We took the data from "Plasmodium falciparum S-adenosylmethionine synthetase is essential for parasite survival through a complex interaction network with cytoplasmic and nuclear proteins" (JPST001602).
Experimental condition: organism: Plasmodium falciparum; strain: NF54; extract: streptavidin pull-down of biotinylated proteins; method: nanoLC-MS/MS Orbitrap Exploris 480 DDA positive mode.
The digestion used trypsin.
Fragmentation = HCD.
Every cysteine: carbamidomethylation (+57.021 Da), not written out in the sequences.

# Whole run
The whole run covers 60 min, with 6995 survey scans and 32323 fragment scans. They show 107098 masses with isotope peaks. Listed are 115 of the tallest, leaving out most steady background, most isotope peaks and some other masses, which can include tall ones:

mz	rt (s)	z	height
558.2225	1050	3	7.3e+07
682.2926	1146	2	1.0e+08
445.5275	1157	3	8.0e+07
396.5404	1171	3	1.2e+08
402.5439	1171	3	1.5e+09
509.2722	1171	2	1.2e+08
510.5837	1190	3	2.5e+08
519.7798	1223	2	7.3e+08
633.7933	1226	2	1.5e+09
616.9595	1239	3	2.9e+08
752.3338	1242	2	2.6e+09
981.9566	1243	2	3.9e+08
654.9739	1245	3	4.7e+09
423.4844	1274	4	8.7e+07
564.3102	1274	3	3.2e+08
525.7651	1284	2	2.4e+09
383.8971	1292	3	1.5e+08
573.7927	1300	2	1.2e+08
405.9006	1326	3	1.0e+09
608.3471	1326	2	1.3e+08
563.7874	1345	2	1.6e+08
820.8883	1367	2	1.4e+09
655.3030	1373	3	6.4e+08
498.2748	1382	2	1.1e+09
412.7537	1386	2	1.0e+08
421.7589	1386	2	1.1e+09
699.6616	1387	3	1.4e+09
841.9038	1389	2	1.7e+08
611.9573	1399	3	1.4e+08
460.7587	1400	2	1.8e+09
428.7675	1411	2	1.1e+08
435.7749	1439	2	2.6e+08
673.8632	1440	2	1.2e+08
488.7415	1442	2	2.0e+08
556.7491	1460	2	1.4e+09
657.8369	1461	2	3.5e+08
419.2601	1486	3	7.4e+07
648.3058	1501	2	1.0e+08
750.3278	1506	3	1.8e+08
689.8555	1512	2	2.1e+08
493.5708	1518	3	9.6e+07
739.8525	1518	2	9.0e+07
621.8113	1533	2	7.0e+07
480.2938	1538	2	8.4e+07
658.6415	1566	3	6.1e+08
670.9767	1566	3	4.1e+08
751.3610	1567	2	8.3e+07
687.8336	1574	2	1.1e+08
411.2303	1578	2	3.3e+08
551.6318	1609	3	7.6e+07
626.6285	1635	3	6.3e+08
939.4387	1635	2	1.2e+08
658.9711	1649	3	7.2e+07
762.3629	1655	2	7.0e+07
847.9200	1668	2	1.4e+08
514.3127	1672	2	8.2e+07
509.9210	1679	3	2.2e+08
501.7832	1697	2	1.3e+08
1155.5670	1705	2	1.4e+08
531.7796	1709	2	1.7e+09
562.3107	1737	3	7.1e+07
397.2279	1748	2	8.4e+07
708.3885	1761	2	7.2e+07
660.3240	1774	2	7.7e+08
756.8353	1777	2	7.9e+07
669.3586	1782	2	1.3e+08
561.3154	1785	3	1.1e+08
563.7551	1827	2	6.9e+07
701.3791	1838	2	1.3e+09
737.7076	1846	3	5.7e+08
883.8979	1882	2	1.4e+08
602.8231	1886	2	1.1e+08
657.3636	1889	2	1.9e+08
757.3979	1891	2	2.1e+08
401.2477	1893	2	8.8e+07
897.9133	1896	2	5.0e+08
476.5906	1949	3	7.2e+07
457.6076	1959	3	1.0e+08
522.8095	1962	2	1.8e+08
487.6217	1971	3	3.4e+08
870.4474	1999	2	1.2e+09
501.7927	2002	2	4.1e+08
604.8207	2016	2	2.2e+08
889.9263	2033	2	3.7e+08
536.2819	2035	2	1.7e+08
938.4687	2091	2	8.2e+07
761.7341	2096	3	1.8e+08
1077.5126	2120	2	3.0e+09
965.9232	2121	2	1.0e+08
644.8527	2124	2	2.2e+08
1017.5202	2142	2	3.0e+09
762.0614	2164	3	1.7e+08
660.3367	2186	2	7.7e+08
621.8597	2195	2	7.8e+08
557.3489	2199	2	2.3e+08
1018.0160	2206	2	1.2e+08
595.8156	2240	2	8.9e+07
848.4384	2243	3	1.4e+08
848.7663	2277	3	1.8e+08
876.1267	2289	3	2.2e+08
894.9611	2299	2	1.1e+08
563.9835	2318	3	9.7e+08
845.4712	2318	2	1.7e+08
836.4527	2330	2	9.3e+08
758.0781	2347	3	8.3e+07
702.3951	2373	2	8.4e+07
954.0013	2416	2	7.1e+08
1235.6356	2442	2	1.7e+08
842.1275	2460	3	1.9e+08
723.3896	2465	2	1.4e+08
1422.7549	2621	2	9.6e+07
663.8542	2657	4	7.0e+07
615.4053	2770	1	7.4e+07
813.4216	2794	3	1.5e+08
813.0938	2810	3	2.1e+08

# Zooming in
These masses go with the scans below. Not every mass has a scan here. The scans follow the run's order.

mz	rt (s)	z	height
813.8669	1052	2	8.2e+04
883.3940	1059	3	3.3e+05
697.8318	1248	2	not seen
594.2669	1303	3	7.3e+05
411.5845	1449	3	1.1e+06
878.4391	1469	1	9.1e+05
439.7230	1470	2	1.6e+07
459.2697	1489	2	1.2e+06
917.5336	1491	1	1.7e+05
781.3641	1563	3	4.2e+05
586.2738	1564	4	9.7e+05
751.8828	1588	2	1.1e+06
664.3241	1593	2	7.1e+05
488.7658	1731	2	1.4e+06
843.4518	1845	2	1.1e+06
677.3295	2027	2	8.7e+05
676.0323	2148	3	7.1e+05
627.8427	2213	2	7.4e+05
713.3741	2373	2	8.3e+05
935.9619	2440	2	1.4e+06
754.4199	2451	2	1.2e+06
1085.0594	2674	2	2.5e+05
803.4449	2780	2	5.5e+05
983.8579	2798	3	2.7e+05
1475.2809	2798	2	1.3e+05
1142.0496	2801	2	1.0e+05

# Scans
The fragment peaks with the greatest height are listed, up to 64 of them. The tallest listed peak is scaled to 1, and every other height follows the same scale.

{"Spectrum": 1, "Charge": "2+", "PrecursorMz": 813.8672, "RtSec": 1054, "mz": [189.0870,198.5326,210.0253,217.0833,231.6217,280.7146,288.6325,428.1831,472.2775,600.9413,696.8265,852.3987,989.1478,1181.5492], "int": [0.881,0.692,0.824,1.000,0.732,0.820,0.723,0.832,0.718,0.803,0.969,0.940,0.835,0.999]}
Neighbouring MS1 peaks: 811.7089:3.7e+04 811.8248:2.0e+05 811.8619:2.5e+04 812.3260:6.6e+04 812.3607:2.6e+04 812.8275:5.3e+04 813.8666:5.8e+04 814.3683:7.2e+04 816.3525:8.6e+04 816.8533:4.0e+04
Assigned peaks: y7 852.40, y10 +TDI 1181.55, b2 +SE 217.08, y12-H2O(2+) 696.83, b4-H2O 428.18, a2 189.09
Interpretation: SETQTDINNYEQGK
P(correct): 0.60
Could also be: n/a

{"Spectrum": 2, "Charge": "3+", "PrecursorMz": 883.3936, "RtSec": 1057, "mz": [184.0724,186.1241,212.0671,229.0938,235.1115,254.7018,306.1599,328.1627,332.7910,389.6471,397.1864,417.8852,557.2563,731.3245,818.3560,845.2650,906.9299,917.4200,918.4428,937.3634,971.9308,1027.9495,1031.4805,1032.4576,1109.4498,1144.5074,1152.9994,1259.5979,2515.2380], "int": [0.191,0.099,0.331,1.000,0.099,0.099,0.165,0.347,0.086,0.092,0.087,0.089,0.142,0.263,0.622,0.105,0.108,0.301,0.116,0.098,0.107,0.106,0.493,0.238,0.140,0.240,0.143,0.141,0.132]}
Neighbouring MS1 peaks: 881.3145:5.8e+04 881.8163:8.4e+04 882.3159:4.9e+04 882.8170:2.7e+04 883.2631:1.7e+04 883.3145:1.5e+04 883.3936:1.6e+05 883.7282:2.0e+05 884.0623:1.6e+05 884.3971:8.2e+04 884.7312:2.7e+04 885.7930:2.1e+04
Assigned peaks: y2 +MR 306.16, y4 +NH 557.26, y6 +SS 731.32, y7 +S 818.36, y8 +V 917.42, y9 +N 1031.48, y17(2+) 971.93, b2 +NN 229.09, b3 +V 328.16, b2-NH3 212.07, b4-H2O 397.19
Interpretation: NNVSYQNNNNNNNINVSSSNHMR
P(correct): 0.90
Could also be: n/a

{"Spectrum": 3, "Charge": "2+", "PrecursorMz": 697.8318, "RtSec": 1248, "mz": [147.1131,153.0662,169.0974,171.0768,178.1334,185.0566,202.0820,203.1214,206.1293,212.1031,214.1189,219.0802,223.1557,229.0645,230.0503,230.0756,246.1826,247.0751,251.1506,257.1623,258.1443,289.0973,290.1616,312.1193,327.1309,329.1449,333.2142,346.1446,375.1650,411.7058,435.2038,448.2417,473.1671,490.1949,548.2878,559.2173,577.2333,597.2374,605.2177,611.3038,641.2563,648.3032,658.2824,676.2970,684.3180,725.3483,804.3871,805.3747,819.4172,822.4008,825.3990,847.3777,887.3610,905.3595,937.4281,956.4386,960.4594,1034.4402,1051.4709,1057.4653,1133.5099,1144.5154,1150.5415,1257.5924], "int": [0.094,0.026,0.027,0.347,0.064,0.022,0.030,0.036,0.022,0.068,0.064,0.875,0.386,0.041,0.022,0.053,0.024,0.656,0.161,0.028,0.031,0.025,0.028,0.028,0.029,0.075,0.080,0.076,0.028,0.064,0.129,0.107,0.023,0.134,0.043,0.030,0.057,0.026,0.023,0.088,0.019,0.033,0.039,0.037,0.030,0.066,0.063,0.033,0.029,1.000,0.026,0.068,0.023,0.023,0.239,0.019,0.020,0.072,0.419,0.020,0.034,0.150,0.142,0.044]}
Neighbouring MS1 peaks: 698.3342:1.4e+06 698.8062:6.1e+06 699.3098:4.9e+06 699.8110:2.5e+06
Assigned peaks: y1 +K 147.11, y3 +CQ 435.20, y4 +I 548.29, y6 +NY 825.40, y7 +M 956.44, y8 +T 1057.47, y9 +S 1144.52, y10 +I 1257.59, b2 +HI 251.15, b6 684.32, b7 +Y 847.38, b8 +I 960.46, y2-H2O 257.16, y2-NH3 258.14, a2 223.16
Interpretation: HISTMNYICQK
P(correct): 0.99
Could also be: n/a
Further peaks fit a co-eluting peptide: DMVNDPNYDSVK (2+, m/z 698.81): y2 246.18, b2 247.08, y3 333.21, b3 346.14, y4 448.24, y5 611.30, y6 725.35, y7 822.40, y8 937.43, y9 1051.47, y10 1150.54

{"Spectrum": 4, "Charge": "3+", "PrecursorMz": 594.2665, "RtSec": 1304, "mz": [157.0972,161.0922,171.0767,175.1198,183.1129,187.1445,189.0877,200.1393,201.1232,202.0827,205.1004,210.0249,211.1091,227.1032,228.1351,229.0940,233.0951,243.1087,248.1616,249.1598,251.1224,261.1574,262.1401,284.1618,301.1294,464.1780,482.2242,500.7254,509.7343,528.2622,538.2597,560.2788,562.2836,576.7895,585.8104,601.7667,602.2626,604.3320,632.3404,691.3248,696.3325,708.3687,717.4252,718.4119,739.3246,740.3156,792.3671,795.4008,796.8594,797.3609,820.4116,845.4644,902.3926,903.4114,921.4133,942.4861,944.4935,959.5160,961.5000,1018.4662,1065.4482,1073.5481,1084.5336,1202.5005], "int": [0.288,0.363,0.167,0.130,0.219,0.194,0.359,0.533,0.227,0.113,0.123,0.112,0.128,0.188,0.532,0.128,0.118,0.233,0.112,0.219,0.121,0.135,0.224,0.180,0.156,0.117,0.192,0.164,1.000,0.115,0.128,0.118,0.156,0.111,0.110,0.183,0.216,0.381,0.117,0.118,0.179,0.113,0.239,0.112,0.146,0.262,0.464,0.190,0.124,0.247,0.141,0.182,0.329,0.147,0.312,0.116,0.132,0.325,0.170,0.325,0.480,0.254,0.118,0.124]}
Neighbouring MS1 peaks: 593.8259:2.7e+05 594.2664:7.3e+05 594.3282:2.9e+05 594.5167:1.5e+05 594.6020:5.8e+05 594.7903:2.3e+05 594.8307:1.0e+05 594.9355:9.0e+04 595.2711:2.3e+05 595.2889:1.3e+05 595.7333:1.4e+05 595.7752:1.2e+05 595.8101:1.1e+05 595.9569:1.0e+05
Assigned peaks: y2 +DK 262.14, y4 +GY 482.22, y6 +EQ 739.32, y7 +Y 902.39, y8 +Y 1065.45, y9 +H 1202.50, y9(2+) 601.77, y11(2+) +NY 740.32, y12(2+) +L 796.86, b2 +ST 189.09, b2-H2O 171.08, b3-H2O 284.16, a2 161.09, int QGYD 464.18, y9(2+) 13C 602.26
Interpretation: STLNYHYYEQGYDK
P(correct): 0.99
Could also be: n/a

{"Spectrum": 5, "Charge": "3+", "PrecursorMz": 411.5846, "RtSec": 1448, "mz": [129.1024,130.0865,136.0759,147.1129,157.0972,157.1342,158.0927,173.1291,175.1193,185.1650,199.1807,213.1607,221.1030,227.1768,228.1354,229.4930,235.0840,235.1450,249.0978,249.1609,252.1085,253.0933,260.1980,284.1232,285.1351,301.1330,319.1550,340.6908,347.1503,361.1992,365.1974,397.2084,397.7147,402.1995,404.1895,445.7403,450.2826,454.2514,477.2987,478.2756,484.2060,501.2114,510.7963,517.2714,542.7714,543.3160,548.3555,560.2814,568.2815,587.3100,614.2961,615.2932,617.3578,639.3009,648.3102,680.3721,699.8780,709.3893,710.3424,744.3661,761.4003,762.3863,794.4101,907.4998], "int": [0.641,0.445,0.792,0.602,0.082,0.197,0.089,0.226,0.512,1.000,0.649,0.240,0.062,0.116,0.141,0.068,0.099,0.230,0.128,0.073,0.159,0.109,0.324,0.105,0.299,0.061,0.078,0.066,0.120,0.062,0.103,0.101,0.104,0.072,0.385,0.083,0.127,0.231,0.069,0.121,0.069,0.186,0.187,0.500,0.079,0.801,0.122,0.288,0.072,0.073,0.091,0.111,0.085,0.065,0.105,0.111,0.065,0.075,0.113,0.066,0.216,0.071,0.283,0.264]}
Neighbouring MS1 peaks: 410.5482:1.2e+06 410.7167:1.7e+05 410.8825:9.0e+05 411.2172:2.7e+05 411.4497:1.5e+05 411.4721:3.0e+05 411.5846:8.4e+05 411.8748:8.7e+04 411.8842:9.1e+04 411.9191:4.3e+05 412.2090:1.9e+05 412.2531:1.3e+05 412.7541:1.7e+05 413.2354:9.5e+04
Assigned peaks: nothing assigned
Interpretation: none found

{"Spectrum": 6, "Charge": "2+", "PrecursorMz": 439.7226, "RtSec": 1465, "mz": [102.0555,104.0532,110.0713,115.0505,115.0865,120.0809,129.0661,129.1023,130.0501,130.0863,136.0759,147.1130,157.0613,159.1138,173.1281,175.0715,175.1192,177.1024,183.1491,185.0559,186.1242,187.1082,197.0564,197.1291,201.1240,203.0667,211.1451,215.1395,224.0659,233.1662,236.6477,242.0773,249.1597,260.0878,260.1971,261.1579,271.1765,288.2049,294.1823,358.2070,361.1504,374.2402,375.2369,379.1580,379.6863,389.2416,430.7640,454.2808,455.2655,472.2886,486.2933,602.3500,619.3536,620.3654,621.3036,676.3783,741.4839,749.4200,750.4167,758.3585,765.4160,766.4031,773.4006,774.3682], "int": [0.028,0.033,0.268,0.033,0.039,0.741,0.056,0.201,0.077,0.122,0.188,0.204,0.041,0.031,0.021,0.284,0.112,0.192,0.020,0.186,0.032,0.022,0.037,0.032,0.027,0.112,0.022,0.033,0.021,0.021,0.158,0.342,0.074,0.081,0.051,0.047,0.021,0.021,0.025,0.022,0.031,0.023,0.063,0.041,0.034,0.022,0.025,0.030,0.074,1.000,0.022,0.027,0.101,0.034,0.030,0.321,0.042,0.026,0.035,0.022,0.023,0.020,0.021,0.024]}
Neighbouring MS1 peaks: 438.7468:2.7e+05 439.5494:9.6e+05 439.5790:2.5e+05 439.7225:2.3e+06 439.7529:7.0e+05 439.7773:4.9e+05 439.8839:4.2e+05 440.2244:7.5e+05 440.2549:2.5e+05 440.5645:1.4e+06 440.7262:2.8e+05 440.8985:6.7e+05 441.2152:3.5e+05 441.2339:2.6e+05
Assigned peaks: y1 +R 175.12, y2 +I 288.20, y3 +S 375.24, y4 +P 472.29, y4(2+) 236.65, y5 +F 619.35, y6 +G 676.38, b2 +DS 203.07, b3 +G 260.09, y2-NH3 271.18, y3-NH3 358.21, y4-H2O 454.28, y4-NH3 455.27, b2-H2O 185.06, b3-H2O 242.08, a2 175.07, int SI-CO 173.13, int SI 201.12, immonium F 120.08
Interpretation: DSGFPSIR
P(correct): 0.99
Could also be: n/a

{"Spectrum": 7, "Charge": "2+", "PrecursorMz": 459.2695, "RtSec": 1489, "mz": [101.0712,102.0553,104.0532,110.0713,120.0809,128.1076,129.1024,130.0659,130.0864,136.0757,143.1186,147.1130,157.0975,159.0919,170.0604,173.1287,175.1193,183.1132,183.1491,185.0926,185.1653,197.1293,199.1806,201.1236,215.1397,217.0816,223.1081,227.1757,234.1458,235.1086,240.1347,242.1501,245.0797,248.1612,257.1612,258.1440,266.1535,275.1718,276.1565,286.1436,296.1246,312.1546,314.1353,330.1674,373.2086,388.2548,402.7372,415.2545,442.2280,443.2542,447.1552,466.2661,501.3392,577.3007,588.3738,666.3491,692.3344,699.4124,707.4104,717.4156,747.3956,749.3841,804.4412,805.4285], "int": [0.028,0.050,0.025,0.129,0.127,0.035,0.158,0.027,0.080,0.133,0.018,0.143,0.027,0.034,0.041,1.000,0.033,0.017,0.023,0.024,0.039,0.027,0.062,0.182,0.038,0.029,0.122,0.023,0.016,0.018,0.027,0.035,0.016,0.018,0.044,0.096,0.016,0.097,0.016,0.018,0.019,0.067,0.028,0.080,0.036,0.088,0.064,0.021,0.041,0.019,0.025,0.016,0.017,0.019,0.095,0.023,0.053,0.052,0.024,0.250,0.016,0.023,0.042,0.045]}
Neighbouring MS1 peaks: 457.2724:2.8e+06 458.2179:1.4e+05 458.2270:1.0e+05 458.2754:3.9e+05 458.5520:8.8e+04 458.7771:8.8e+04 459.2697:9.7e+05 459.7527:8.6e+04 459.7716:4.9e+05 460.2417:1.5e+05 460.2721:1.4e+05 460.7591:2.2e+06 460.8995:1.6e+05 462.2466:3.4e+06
Assigned peaks: y1 +K 147.11, y2 +Q 275.17, y3 +I 388.25, y4 +I 501.34, y5 +S 588.37, y6 +E 717.42, b2 +SI 201.12, b3 +E 330.17, y1-H2O 129.10, y1-NH3 130.09, y2-H2O 257.16, y2-NH3 258.14, b2-H2O 183.11, b3-H2O 312.15, a2 173.13, int II-CO 199.18, int ES 217.08, int II 227.18, int IQ 242.15, int IESI 443.25, immonium Q 101.07, immonium E 102.06
Interpretation: SIESIIQK
P(correct): 0.99
Could also be: n/a

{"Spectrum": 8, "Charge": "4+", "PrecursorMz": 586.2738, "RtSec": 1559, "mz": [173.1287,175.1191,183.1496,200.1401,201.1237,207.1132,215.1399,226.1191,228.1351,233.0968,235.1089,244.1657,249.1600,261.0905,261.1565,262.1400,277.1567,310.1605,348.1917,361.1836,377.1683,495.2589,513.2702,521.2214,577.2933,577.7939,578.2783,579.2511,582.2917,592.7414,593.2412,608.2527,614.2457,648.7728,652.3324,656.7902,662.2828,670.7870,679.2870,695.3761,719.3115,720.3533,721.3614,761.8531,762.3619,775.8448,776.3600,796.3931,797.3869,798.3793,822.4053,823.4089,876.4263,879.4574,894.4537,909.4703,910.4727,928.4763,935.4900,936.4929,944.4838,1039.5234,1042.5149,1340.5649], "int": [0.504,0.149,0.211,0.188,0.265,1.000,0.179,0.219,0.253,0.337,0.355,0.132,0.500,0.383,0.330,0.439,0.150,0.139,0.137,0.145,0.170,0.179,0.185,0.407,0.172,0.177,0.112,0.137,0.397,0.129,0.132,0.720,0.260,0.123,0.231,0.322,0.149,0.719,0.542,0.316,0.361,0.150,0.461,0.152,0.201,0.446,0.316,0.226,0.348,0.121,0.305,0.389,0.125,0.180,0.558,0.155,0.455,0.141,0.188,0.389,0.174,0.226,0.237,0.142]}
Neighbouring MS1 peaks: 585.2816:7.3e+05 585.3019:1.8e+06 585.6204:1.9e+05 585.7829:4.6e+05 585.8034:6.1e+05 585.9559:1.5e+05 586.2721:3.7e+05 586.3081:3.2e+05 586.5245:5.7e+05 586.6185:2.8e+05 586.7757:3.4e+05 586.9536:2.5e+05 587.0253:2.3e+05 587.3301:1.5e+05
Assigned peaks: y2 +DK 262.14, y3 +D 377.17, y5 +GS 521.22, y6 +S 608.25, y7 +A 679.29, y20(3+) 762.36, b10(2+) 614.25, b11 +L 1340.56, b11(2+) 670.79, b12(2+) +P 719.31, b13(2+) +L 775.84, b11-NH3(2+) 662.28
Interpretation: GVNCCTFHHNLPLIASGSDDK
P(correct): 0.99
Could also be: n/a

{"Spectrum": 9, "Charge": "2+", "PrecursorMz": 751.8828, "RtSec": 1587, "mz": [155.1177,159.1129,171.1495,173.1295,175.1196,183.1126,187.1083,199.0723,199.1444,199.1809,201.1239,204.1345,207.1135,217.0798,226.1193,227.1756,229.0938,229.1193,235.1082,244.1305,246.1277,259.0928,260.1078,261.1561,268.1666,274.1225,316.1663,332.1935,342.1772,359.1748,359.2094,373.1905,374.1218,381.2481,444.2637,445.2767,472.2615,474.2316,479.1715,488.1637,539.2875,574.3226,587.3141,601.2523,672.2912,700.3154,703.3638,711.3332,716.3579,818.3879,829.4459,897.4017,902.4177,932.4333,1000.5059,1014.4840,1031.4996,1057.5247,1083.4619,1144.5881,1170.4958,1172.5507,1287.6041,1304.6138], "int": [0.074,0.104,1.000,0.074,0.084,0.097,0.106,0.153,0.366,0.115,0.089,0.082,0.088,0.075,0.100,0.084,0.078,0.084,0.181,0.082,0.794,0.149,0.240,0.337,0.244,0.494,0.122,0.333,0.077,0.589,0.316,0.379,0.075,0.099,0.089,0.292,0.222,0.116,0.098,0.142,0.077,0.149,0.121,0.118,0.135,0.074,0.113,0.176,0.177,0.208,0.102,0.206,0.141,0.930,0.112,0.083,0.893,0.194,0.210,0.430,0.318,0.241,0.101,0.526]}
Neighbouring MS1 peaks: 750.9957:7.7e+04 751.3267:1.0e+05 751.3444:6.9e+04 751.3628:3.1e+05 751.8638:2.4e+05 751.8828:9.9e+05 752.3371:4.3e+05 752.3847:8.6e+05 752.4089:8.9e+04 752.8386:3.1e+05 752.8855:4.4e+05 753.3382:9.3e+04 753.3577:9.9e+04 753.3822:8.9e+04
Assigned peaks: y2 +NK 261.16, y3 +A 332.19, y4 +L 445.28, y5 +E 574.32, y6 +E 703.36, y7 +D 818.39, y8 +N 932.43, y9 +V 1031.50, y10 +L 1144.59, y11 +C 1304.61, b2 +VV 199.14, b3 +C 359.17, b4 +L 472.26, y2-NH3 244.13, y9-NH3 1014.48, y11-NH3 1287.60, a2 171.15, a4 444.26, int CL-CO 246.13, int EE 259.09, int VC 260.11, int CL 274.12, int VCL 373.19, int DEE 374.12, int NDEE 488.16
Interpretation: VVCLVNDEELANK
P(correct): 0.99
Could also be: n/a

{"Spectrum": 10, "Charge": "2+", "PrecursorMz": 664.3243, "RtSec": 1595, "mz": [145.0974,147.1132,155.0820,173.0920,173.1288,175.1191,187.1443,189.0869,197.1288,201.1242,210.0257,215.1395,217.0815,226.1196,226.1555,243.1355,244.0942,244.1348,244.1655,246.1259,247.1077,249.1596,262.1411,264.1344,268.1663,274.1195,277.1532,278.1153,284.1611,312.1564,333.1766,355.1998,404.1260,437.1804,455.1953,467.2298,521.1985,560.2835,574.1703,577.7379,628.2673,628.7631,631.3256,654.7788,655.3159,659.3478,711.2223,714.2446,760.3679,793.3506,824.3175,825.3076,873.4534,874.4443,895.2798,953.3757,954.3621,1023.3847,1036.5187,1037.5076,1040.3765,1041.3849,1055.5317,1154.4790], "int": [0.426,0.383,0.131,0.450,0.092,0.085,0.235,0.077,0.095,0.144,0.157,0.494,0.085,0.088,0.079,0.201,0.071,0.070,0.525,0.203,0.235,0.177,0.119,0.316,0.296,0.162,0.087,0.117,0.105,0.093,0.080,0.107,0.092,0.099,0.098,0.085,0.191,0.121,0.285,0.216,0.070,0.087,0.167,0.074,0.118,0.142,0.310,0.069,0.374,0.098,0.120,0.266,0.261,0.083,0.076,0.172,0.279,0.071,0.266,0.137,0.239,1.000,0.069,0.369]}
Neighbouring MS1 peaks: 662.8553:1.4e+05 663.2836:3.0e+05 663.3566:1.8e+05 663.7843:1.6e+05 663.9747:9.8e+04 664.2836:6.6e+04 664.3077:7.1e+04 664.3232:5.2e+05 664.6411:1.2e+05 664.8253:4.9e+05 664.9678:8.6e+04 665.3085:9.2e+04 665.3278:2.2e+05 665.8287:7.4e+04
Assigned peaks: y1 +K 147.11, y2 +P 244.17, y5 +NCL 631.33, y6 +E 760.37, y7 +I 873.45, y8 +Y 1036.52, b3 +QYY 455.20, y2-H2O 226.16, b2-H2O 274.12, b3-H2O 437.18, b6-H2O 793.35, b7-NH3 954.36, a2 264.13, parent-H2O(2+) 655.32, int ENC 404.13
Interpretation: QYYIENCLPK
P(correct): 0.99
Could also be: n/a

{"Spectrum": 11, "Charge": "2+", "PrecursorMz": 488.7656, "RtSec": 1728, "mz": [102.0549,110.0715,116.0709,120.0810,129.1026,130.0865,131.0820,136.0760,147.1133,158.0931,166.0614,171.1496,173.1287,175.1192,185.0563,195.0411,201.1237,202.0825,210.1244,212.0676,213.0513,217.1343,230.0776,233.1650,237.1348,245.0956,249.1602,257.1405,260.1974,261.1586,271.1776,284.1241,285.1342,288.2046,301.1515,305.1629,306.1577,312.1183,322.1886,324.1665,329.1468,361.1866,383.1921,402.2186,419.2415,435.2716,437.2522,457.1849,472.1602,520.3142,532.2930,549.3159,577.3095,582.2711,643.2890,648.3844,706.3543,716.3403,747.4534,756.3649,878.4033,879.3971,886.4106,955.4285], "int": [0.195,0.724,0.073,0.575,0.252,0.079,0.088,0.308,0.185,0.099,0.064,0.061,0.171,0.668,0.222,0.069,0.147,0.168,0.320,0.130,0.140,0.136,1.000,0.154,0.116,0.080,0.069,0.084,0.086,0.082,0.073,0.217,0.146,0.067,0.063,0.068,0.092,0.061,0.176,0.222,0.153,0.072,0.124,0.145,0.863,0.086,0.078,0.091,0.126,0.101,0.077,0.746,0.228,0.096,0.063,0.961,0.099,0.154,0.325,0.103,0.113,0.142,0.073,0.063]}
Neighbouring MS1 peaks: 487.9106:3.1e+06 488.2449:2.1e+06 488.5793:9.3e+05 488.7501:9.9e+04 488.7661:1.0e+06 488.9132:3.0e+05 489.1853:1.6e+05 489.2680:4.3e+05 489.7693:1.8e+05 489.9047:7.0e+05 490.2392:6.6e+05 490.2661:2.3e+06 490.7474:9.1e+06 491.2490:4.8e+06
Assigned peaks: y1 +R 175.12, y2 +I 288.20, y3 +F 435.27, y4 +N 549.32, y5 +V 648.38, y6 +V 747.45, b2 +DN 230.08, b3 +V 329.15, y1-NH3 158.09, y2-NH3 271.18, y4-NH3 532.29, b2-H2O 212.07, b2-NH3 213.05, b3-NH3 312.12, a2 202.08, a3 301.15, int FI-CO 233.17, int FI 261.16, int VNF 361.19, immonium F 120.08
Interpretation: DNVVNFIR
P(correct): 0.99
Could also be: n/a

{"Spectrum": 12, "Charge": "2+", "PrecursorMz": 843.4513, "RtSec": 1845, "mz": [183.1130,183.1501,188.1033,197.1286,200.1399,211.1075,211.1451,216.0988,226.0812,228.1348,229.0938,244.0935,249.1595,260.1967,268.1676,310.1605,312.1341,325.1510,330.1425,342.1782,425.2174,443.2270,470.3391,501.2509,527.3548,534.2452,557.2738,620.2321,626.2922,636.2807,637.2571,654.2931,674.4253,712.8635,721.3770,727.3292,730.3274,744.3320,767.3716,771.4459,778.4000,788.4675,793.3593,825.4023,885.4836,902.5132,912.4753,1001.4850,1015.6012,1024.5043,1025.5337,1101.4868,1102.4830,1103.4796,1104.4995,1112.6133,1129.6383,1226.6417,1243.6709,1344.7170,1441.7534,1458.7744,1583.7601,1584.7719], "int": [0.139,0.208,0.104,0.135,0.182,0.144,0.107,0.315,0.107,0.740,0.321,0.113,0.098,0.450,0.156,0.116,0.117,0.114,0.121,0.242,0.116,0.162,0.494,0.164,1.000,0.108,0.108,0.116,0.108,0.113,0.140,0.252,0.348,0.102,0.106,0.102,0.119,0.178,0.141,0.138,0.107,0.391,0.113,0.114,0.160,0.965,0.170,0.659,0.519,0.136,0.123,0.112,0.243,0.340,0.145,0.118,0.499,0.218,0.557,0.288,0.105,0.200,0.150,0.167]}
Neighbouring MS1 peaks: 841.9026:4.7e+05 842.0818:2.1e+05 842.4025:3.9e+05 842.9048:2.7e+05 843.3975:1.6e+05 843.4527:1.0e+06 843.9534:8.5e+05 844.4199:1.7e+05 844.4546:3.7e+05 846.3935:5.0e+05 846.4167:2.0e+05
Assigned peaks: y2 +IK 260.20, y4 +PI 470.34, y5 +G 527.35, y6 +F 674.43, y7 +N 788.47, y8 +N 902.51, y9 +L 1015.60, y10 +N 1129.64, y11 +N 1243.67, y12 +T 1344.72, y13 +N 1458.77, b2 +IN 228.13, b3 +N 342.18, b4 +T 443.23, b5 +N 557.27, y7-NH3 771.45, y8-NH3 885.48, y10-NH3 1112.61, y11-NH3 1226.64, y13-NH3 1441.75, y13-NH3(2+) 721.38, y14-NH3(2+) 778.40, b2-NH3 211.11, b3-NH3 325.15, b4-H2O 425.22, b6-NH3 654.29, b7-NH3 767.37, a2 200.14, int PI-CO 183.15, int NT-CO 188.10, int PI 211.15, int NT 216.10, int NN 229.09, int GPI 268.17, int NNT 330.14
Interpretation: INNTNNLNNFGPIIK
P(correct): 0.99
Could also be: n/a

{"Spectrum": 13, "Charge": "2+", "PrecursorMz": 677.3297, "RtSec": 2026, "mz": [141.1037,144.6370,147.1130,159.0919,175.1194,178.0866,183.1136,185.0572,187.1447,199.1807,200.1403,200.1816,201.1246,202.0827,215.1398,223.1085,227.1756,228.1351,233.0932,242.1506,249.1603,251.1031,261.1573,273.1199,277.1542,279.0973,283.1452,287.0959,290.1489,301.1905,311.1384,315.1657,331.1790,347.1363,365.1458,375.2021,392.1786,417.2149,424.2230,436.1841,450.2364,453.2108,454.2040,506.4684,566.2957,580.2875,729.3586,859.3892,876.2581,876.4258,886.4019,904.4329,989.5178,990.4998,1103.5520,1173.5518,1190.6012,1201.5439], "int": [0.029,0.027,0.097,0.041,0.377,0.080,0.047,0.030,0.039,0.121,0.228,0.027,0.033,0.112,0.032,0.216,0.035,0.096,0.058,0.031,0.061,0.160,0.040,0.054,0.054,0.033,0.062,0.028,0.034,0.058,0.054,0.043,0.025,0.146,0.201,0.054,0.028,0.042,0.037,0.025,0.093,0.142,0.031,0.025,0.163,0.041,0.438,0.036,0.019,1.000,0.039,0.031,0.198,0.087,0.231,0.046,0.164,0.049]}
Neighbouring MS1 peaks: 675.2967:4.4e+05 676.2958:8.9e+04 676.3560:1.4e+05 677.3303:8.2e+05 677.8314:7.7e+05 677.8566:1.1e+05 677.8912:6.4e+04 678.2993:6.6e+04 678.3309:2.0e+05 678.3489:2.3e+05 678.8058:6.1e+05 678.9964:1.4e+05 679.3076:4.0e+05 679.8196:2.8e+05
Assigned peaks: y1 +R 175.12, y2 +D 290.15, y3 +Y 453.21, y4 +L 566.30, y5 +Y 729.36, y6 +F 876.43, y7 +I 989.52, y8 +N 1103.55, y9 +S 1190.60, b2 +YS 251.10, b3 +N 365.15, y2-NH3 273.12, y3-NH3 436.18, y9-NH3 1173.55, b2-H2O 233.09, b3-H2O 347.14, a2 223.11, int NI-CO 200.14, int SN 202.08, int NI 228.14, int YL-CO 249.16, int YL 277.15, int YD 279.10, int FY-CO 283.15, int FY 311.14, int SNI 315.17, int NIF 375.20, int IFY 424.22
Interpretation: YSNIFYLYDR
P(correct): 0.99
Could also be: n/a

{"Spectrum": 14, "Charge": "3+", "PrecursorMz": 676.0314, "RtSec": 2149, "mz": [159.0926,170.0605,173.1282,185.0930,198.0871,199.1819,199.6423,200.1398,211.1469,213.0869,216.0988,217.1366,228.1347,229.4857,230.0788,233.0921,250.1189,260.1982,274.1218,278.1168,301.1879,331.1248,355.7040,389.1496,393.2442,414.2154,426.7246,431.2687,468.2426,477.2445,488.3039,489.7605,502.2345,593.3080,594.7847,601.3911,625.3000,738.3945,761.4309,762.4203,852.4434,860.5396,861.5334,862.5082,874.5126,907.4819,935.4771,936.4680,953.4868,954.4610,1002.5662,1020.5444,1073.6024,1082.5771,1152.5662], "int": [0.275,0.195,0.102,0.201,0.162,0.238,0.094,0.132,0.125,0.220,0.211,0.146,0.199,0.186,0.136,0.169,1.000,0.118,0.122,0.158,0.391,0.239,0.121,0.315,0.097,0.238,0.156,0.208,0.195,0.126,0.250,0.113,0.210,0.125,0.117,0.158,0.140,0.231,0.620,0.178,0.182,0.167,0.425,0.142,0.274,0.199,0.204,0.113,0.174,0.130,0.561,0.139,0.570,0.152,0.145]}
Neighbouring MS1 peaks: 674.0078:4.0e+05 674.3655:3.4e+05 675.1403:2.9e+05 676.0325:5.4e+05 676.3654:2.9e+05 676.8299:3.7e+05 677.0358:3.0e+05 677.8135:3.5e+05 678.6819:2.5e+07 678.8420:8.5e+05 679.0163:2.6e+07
Assigned peaks: y2 +LK 260.20, y4 +DI 488.30, y5 +L 601.39, y6 +C 761.43, y7 +I 874.51, y9 +GA 1002.57, y10 +A 1073.60, b3 +IYH 414.22, b5 +PN 625.30, b6 +I 738.39, b7 +N 852.44, b7(2+) 426.72, b8 +T 953.49, b8(2+) 477.24, b11 +AGA 1152.57, b8-H2O 935.48, b8-NH3 936.47, b8-H2O(2+) 468.24, int CLD 389.15, int ICLD 502.23
Interpretation: IYHPNINTAGAICLDILK
P(correct): 0.99
Could also be: n/a

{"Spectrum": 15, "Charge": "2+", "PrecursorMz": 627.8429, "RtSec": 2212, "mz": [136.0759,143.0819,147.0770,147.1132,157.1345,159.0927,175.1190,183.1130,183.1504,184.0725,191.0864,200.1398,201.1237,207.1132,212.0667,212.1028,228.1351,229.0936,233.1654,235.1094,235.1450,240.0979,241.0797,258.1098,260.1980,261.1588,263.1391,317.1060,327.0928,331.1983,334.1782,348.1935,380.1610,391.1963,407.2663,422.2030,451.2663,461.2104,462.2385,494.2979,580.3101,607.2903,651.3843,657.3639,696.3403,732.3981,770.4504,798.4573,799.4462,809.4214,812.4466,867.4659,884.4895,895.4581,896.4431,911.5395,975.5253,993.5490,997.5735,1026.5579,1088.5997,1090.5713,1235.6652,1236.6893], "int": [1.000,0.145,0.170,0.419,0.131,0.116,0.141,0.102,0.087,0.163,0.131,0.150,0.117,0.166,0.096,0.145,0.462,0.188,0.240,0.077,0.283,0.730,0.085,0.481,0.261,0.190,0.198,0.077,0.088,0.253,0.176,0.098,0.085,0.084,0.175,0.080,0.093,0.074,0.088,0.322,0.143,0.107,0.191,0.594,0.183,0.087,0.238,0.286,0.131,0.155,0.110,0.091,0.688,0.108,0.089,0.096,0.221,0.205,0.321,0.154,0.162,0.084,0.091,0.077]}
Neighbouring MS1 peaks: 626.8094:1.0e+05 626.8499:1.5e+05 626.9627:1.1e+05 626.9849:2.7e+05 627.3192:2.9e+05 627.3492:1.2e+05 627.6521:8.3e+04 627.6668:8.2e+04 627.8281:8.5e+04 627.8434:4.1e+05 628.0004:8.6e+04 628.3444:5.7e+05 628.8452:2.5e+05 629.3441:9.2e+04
Assigned peaks: y1 +K 147.11, y2 +I 260.20, y3 +F 407.27, y4 +S 494.30, y5 +Y 657.36, y6 +I 770.45, y7 +N 884.49, y8 +I 997.57, b2 +EQ 258.11, y7-NH3 867.47, b2-H2O 240.10, b2-NH3 241.08, b5-H2O 580.31, int IN-CO 200.14, int SF-CO 207.11, int IN 228.14, int FI-CO 233.17, int SF 235.11, int FI 261.16, int SFI 348.19, int NIY 391.20, immonium Y 136.08
Interpretation: EQINIYSFIK
P(correct): 0.99
Could also be: n/a
Further peaks fit a co-eluting peptide: NNDLFSIYLR (2+, m/z 627.83): y1 175.12, b2 229.09, y3 451.27, y5 651.38, y6 798.46, y7 911.54, y8 1026.56

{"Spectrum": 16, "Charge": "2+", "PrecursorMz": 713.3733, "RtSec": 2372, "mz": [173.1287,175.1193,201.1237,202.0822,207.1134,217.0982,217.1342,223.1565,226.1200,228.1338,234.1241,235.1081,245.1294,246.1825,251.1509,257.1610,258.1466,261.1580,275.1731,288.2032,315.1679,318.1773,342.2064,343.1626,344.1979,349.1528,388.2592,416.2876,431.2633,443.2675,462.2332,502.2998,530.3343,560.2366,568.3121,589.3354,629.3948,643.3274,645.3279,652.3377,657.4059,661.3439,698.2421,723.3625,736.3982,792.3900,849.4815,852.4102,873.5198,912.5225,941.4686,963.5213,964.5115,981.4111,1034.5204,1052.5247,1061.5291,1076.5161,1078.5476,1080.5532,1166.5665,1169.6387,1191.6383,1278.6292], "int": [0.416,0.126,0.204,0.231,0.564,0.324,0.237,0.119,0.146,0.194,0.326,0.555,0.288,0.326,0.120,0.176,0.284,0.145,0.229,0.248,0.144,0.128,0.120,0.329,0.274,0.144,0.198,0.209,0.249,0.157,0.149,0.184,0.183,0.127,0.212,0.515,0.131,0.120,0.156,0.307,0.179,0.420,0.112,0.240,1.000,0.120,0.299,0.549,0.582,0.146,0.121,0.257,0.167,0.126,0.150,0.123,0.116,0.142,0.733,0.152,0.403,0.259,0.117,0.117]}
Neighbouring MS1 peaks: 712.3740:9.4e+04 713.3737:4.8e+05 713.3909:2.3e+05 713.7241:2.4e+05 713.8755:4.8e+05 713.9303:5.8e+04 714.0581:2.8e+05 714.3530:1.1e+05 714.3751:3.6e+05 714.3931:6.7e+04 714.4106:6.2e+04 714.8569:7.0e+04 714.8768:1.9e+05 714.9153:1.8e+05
Assigned peaks: y2 +QK 275.17, y3 +I 388.26, y4 +N 502.30, y5 +S 589.34, y6 +F 736.40, y7 +L 849.48, y8 +N 963.52, y9 +D 1078.55, y10 +I 1191.64, b2 +FS 235.11, y2-H2O 257.16, y2-NH3 258.15, y9-NH3 1061.53, b2-H2O 217.10, b5-NH3 560.24, a2 207.11, int SNI 315.17, int IDN 343.16, int FSN 349.15, int NLFS 462.23
Interpretation: FSIDNLFSNIQK
P(correct): 0.99
Could also be: n/a
Further peaks fit a co-eluting peptide: HLLETEELSNVPFVVLGNK (3+, m/z 713.39): b2 251.15, y2 261.16, y3 318.18, y4 431.26, y5 530.33, y6 629.39, b7 852.41, y8 873.52, b9 1052.52, b10 1166.57

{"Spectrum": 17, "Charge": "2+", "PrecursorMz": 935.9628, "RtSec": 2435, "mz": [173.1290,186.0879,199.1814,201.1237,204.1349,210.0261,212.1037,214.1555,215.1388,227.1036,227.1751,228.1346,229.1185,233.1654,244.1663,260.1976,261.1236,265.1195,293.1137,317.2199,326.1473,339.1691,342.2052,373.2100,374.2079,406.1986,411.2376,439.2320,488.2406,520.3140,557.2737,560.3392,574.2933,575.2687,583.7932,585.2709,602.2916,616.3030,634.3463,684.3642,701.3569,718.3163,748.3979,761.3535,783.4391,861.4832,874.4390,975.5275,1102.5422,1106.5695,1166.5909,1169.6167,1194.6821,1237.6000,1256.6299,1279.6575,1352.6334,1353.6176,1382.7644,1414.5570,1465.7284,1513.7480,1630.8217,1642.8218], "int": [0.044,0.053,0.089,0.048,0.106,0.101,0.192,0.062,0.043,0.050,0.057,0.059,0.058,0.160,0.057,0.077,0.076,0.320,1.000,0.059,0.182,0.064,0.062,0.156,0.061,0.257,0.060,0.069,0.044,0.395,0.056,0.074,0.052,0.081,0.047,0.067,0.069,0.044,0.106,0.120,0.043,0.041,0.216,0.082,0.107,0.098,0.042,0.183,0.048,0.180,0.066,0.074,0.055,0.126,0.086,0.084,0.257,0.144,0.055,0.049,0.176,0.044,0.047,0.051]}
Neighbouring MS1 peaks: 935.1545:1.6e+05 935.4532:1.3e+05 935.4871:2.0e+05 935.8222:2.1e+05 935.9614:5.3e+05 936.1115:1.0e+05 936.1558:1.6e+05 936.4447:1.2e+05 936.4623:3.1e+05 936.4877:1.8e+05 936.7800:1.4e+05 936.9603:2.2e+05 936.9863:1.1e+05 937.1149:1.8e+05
Assigned peaks: y2 +IK 260.20, y4 +PY 520.31, y6 +NN 748.40, y7 +I 861.48, y8 +N 975.53, y9 +M 1106.57, y10 +M 1237.60, y11 +D 1352.63, y12 +L 1465.73, b2 +YE 293.11, b3 +I 406.20, b5-H2O 616.30, a2 265.12, int IL-CO 199.18, int LD-CO 201.12, int NP 212.10, int IL 227.18, int NI 228.13, int LD 229.12, int PY 261.12, int NNP 326.15, int ILD 342.21, int PYI 374.21, int INNP 439.23
Interpretation: YEILDMMNINNPYIK
P(correct): 0.99
Could also be: n/a
Further peaks fit a co-eluting peptide: FIPNNLYVTVEMNVETEHIGSVIGK (3+, m/z 935.15): y2 204.13, y3 317.22, y6 560.34, y11 1169.62, y15 1642.82

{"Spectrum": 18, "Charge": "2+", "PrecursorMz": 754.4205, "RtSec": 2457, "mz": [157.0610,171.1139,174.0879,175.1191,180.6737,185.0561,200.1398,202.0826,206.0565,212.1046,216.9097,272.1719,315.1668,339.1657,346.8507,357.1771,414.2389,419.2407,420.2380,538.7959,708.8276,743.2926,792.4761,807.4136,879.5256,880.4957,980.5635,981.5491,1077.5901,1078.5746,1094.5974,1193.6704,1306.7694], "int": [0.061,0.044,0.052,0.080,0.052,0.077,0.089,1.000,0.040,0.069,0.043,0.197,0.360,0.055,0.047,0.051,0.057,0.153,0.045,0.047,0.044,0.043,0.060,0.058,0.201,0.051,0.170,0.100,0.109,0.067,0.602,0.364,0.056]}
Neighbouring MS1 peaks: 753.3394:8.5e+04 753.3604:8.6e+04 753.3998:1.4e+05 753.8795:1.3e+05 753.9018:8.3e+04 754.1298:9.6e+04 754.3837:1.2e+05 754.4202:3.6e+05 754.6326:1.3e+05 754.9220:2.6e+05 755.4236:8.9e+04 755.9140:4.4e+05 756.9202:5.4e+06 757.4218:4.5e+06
Assigned peaks: y1 +R 175.12, y2 +P 272.17, y3 +F 419.24, y6 +FLL 792.48, y8 +TS 980.56, y9 +N 1094.60, y10 +V 1193.67, b2 +SN 202.08, b3 +I 315.17, b4 +V 414.24, y9-H2O(2+) 538.80, b2-NH3 185.06, a2 174.09
Interpretation: SNIVNTSFLLFPR
P(correct): 0.99
Could also be: n/a

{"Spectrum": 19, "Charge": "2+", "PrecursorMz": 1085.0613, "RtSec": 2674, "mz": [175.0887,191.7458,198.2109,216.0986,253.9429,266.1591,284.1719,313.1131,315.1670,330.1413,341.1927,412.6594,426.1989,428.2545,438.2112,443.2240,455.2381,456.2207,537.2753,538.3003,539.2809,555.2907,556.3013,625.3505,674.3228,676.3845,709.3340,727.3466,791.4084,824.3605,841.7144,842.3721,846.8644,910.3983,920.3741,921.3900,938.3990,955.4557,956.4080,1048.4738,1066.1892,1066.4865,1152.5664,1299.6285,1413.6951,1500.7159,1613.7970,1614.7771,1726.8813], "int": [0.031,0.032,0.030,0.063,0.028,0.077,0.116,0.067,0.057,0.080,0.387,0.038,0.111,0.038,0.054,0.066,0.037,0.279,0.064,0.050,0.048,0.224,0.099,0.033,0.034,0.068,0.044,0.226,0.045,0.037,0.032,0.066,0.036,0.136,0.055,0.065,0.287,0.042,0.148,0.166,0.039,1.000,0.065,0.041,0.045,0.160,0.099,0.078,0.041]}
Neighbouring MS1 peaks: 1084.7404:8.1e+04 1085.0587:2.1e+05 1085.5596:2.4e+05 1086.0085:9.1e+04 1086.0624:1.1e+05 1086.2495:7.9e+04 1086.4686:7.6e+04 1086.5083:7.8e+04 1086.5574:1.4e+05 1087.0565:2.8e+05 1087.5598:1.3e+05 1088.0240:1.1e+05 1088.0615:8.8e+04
Assigned peaks: y6 676.38, y7 +D 791.41, y10 +DFV 1152.57, y11 +F 1299.63, y12 +N 1413.70, y13 +S 1500.72, y14 +L 1613.80, y15 +L 1726.88, b2 +QS 216.10, b3 +N 330.14, b4 +L 443.22, b5 +L 556.30, b3-NH3 313.11, b4-NH3 426.20, b5-H2O 538.30, b5-NH3 539.28, int SNL 315.17
Interpretation: QSNLLLSNFDFVDISSIEK
P(correct): 0.99
Could also be: n/a

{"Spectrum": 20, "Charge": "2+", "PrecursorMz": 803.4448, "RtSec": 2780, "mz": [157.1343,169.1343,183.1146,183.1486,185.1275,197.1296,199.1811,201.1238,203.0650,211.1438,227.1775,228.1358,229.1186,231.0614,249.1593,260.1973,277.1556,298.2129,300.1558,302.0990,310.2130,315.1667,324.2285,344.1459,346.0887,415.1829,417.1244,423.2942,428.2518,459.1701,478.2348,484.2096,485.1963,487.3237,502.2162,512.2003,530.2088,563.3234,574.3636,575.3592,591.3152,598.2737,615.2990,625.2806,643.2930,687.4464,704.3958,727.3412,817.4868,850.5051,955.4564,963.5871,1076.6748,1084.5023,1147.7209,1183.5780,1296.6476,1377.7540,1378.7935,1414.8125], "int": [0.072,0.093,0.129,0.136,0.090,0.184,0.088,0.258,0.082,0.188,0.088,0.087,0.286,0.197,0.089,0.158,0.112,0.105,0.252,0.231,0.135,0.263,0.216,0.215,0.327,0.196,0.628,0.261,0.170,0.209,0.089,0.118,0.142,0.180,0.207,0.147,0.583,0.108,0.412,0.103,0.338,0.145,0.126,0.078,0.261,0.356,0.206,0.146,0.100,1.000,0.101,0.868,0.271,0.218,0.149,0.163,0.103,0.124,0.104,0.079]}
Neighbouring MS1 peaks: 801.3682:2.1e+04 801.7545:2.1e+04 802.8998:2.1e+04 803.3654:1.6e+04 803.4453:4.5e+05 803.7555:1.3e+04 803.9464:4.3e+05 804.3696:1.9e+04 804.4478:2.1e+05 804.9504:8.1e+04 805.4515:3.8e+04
Assigned peaks: y2 +IK 260.20, y4 +NL 487.32, y5 +S 574.36, y6 +I 687.45, y7 +Y 850.51, y8 +I 963.59, y9 +L 1076.67, y10 +A 1147.72, y12 +DD 1377.75, b2 +LD 229.12, b3 +D 344.15, b4 +D 459.17, b5 +A 530.21, b6 +L 643.29, b5-H2O 512.20, b6-H2O 625.28, a2 201.12, a5 502.22, a6 615.30, int AL-CO 157.13, int AL 185.13, int LI-CO 199.18, int DD-CO 203.07, int LI 227.18, int NL 228.14, int DD 231.06, int IY-CO 249.16, int IY 277.16, int ALI 298.21, int DAL 300.16, int DDA 302.10, int ISN 315.17, int DDD 346.09, int DDAL 415.18, int DDDA 417.12, int ISNL 428.25
Interpretation: LDDDALIYISNLIK
P(correct): 0.99
Could also be: n/a

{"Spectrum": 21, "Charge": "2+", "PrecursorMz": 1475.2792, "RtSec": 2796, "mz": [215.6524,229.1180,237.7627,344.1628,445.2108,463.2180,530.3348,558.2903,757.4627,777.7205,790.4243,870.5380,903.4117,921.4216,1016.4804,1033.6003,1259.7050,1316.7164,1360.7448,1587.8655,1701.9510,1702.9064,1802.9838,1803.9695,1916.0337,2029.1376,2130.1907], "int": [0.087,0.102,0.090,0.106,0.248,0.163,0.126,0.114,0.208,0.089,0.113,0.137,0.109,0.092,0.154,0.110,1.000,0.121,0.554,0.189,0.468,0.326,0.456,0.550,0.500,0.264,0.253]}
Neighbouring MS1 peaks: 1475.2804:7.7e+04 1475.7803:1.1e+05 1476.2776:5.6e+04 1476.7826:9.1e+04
Assigned peaks: y4 530.33, y6 +NL 757.46, y7 +I 870.54, y8 +Y 1033.60, y10 +PE 1259.71, y11 +T 1360.74, y13 +NI 1587.87, y15 +TN 1802.98, y16 +L 1916.03, y17 +I 2029.14, y18 +T 2130.19, b2 +DI 229.12, b8 921.42, b8-H2O 903.41, b9-H2O 1016.48, int TPTY 463.22
Interpretation: DIETPTYTILTNNITPEYINLELLR
P(correct): 0.99
Could also be: n/a

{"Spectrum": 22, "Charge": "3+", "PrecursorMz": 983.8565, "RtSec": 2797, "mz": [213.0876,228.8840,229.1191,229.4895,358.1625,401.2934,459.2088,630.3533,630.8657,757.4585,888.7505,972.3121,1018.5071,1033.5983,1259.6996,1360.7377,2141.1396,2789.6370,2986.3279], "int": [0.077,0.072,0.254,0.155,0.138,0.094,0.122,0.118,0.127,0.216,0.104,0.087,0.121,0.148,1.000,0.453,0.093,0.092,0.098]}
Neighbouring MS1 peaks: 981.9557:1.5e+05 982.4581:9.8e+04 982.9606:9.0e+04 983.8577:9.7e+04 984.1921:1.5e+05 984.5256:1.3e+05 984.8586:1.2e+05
The same neutral mass as scan 21, in a different charge state and at about the same time. The peaks in common include that scan's b2, y6, y8, y10 and y11.
Assigned peaks: y3 +LLR 401.29, y6 +NLE 757.46, y8 +YI 1033.60, y10 +PE 1259.70, y10(2+) 630.35, y11 +T 1360.74, b2 +DI 229.12, b3 +E 358.16, b4 +T 459.21
Interpretation: DIETPTYTILTNNITPEYINLELLR
P(correct): 0.90
Could also be: n/a

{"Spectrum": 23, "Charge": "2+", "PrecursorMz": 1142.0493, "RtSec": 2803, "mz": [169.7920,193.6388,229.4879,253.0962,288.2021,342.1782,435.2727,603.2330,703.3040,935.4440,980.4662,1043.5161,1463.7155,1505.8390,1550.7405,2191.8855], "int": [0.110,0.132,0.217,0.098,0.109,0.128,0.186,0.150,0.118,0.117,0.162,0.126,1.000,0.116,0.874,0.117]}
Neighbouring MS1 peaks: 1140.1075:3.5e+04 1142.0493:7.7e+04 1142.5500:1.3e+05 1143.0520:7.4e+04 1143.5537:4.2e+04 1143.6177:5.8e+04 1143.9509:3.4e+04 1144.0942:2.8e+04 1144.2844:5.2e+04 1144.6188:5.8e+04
Assigned peaks: y2 +LR 288.20, y3 +F 435.27, y8 980.47, y12 1463.72, y13 +S 1550.74, int LNN 342.18
Interpretation: YDLNNISPSWLNAMNDFLR
P(correct): 0.90
Could also be: n/a

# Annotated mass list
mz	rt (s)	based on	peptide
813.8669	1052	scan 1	SETQTDINNYEQGK (uncertain)
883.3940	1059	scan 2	NNVSYQNNNNNNNINVSSSNHMR
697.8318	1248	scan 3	HISTMNYICQK
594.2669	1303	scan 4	STLNYHYYEQGYDK
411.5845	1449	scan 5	unlabelled
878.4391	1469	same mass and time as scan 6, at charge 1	DSGFPSIR
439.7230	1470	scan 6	DSGFPSIR
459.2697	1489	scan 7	SIESIIQK
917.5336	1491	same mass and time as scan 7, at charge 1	SIESIIQK
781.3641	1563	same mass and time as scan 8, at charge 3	GVNCCTFHHNLPLIASGSDDK
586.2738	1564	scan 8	GVNCCTFHHNLPLIASGSDDK
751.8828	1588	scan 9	VVCLVNDEELANK
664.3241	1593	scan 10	QYYIENCLPK
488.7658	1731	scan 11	DNVVNFIR
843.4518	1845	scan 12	INNTNNLNNFGPIIK
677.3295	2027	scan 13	YSNIFYLYDR
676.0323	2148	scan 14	IYHPNINTAGAICLDILK
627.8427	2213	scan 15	EQINIYSFIK
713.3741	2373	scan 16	FSIDNLFSNIQK
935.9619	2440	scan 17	YEILDMMNINNPYIK
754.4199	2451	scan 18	SNIVNTSFLLFPR
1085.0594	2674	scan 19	QSNLLLSNFDFVDISSIEK
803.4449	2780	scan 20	LDDDALIYISNLIK
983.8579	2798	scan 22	DIETPTYTILTNNITPEYINLELLR
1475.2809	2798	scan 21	DIETPTYTILTNNITPEYINLELLR
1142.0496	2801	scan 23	YDLNNISPSWLNAMNDFLR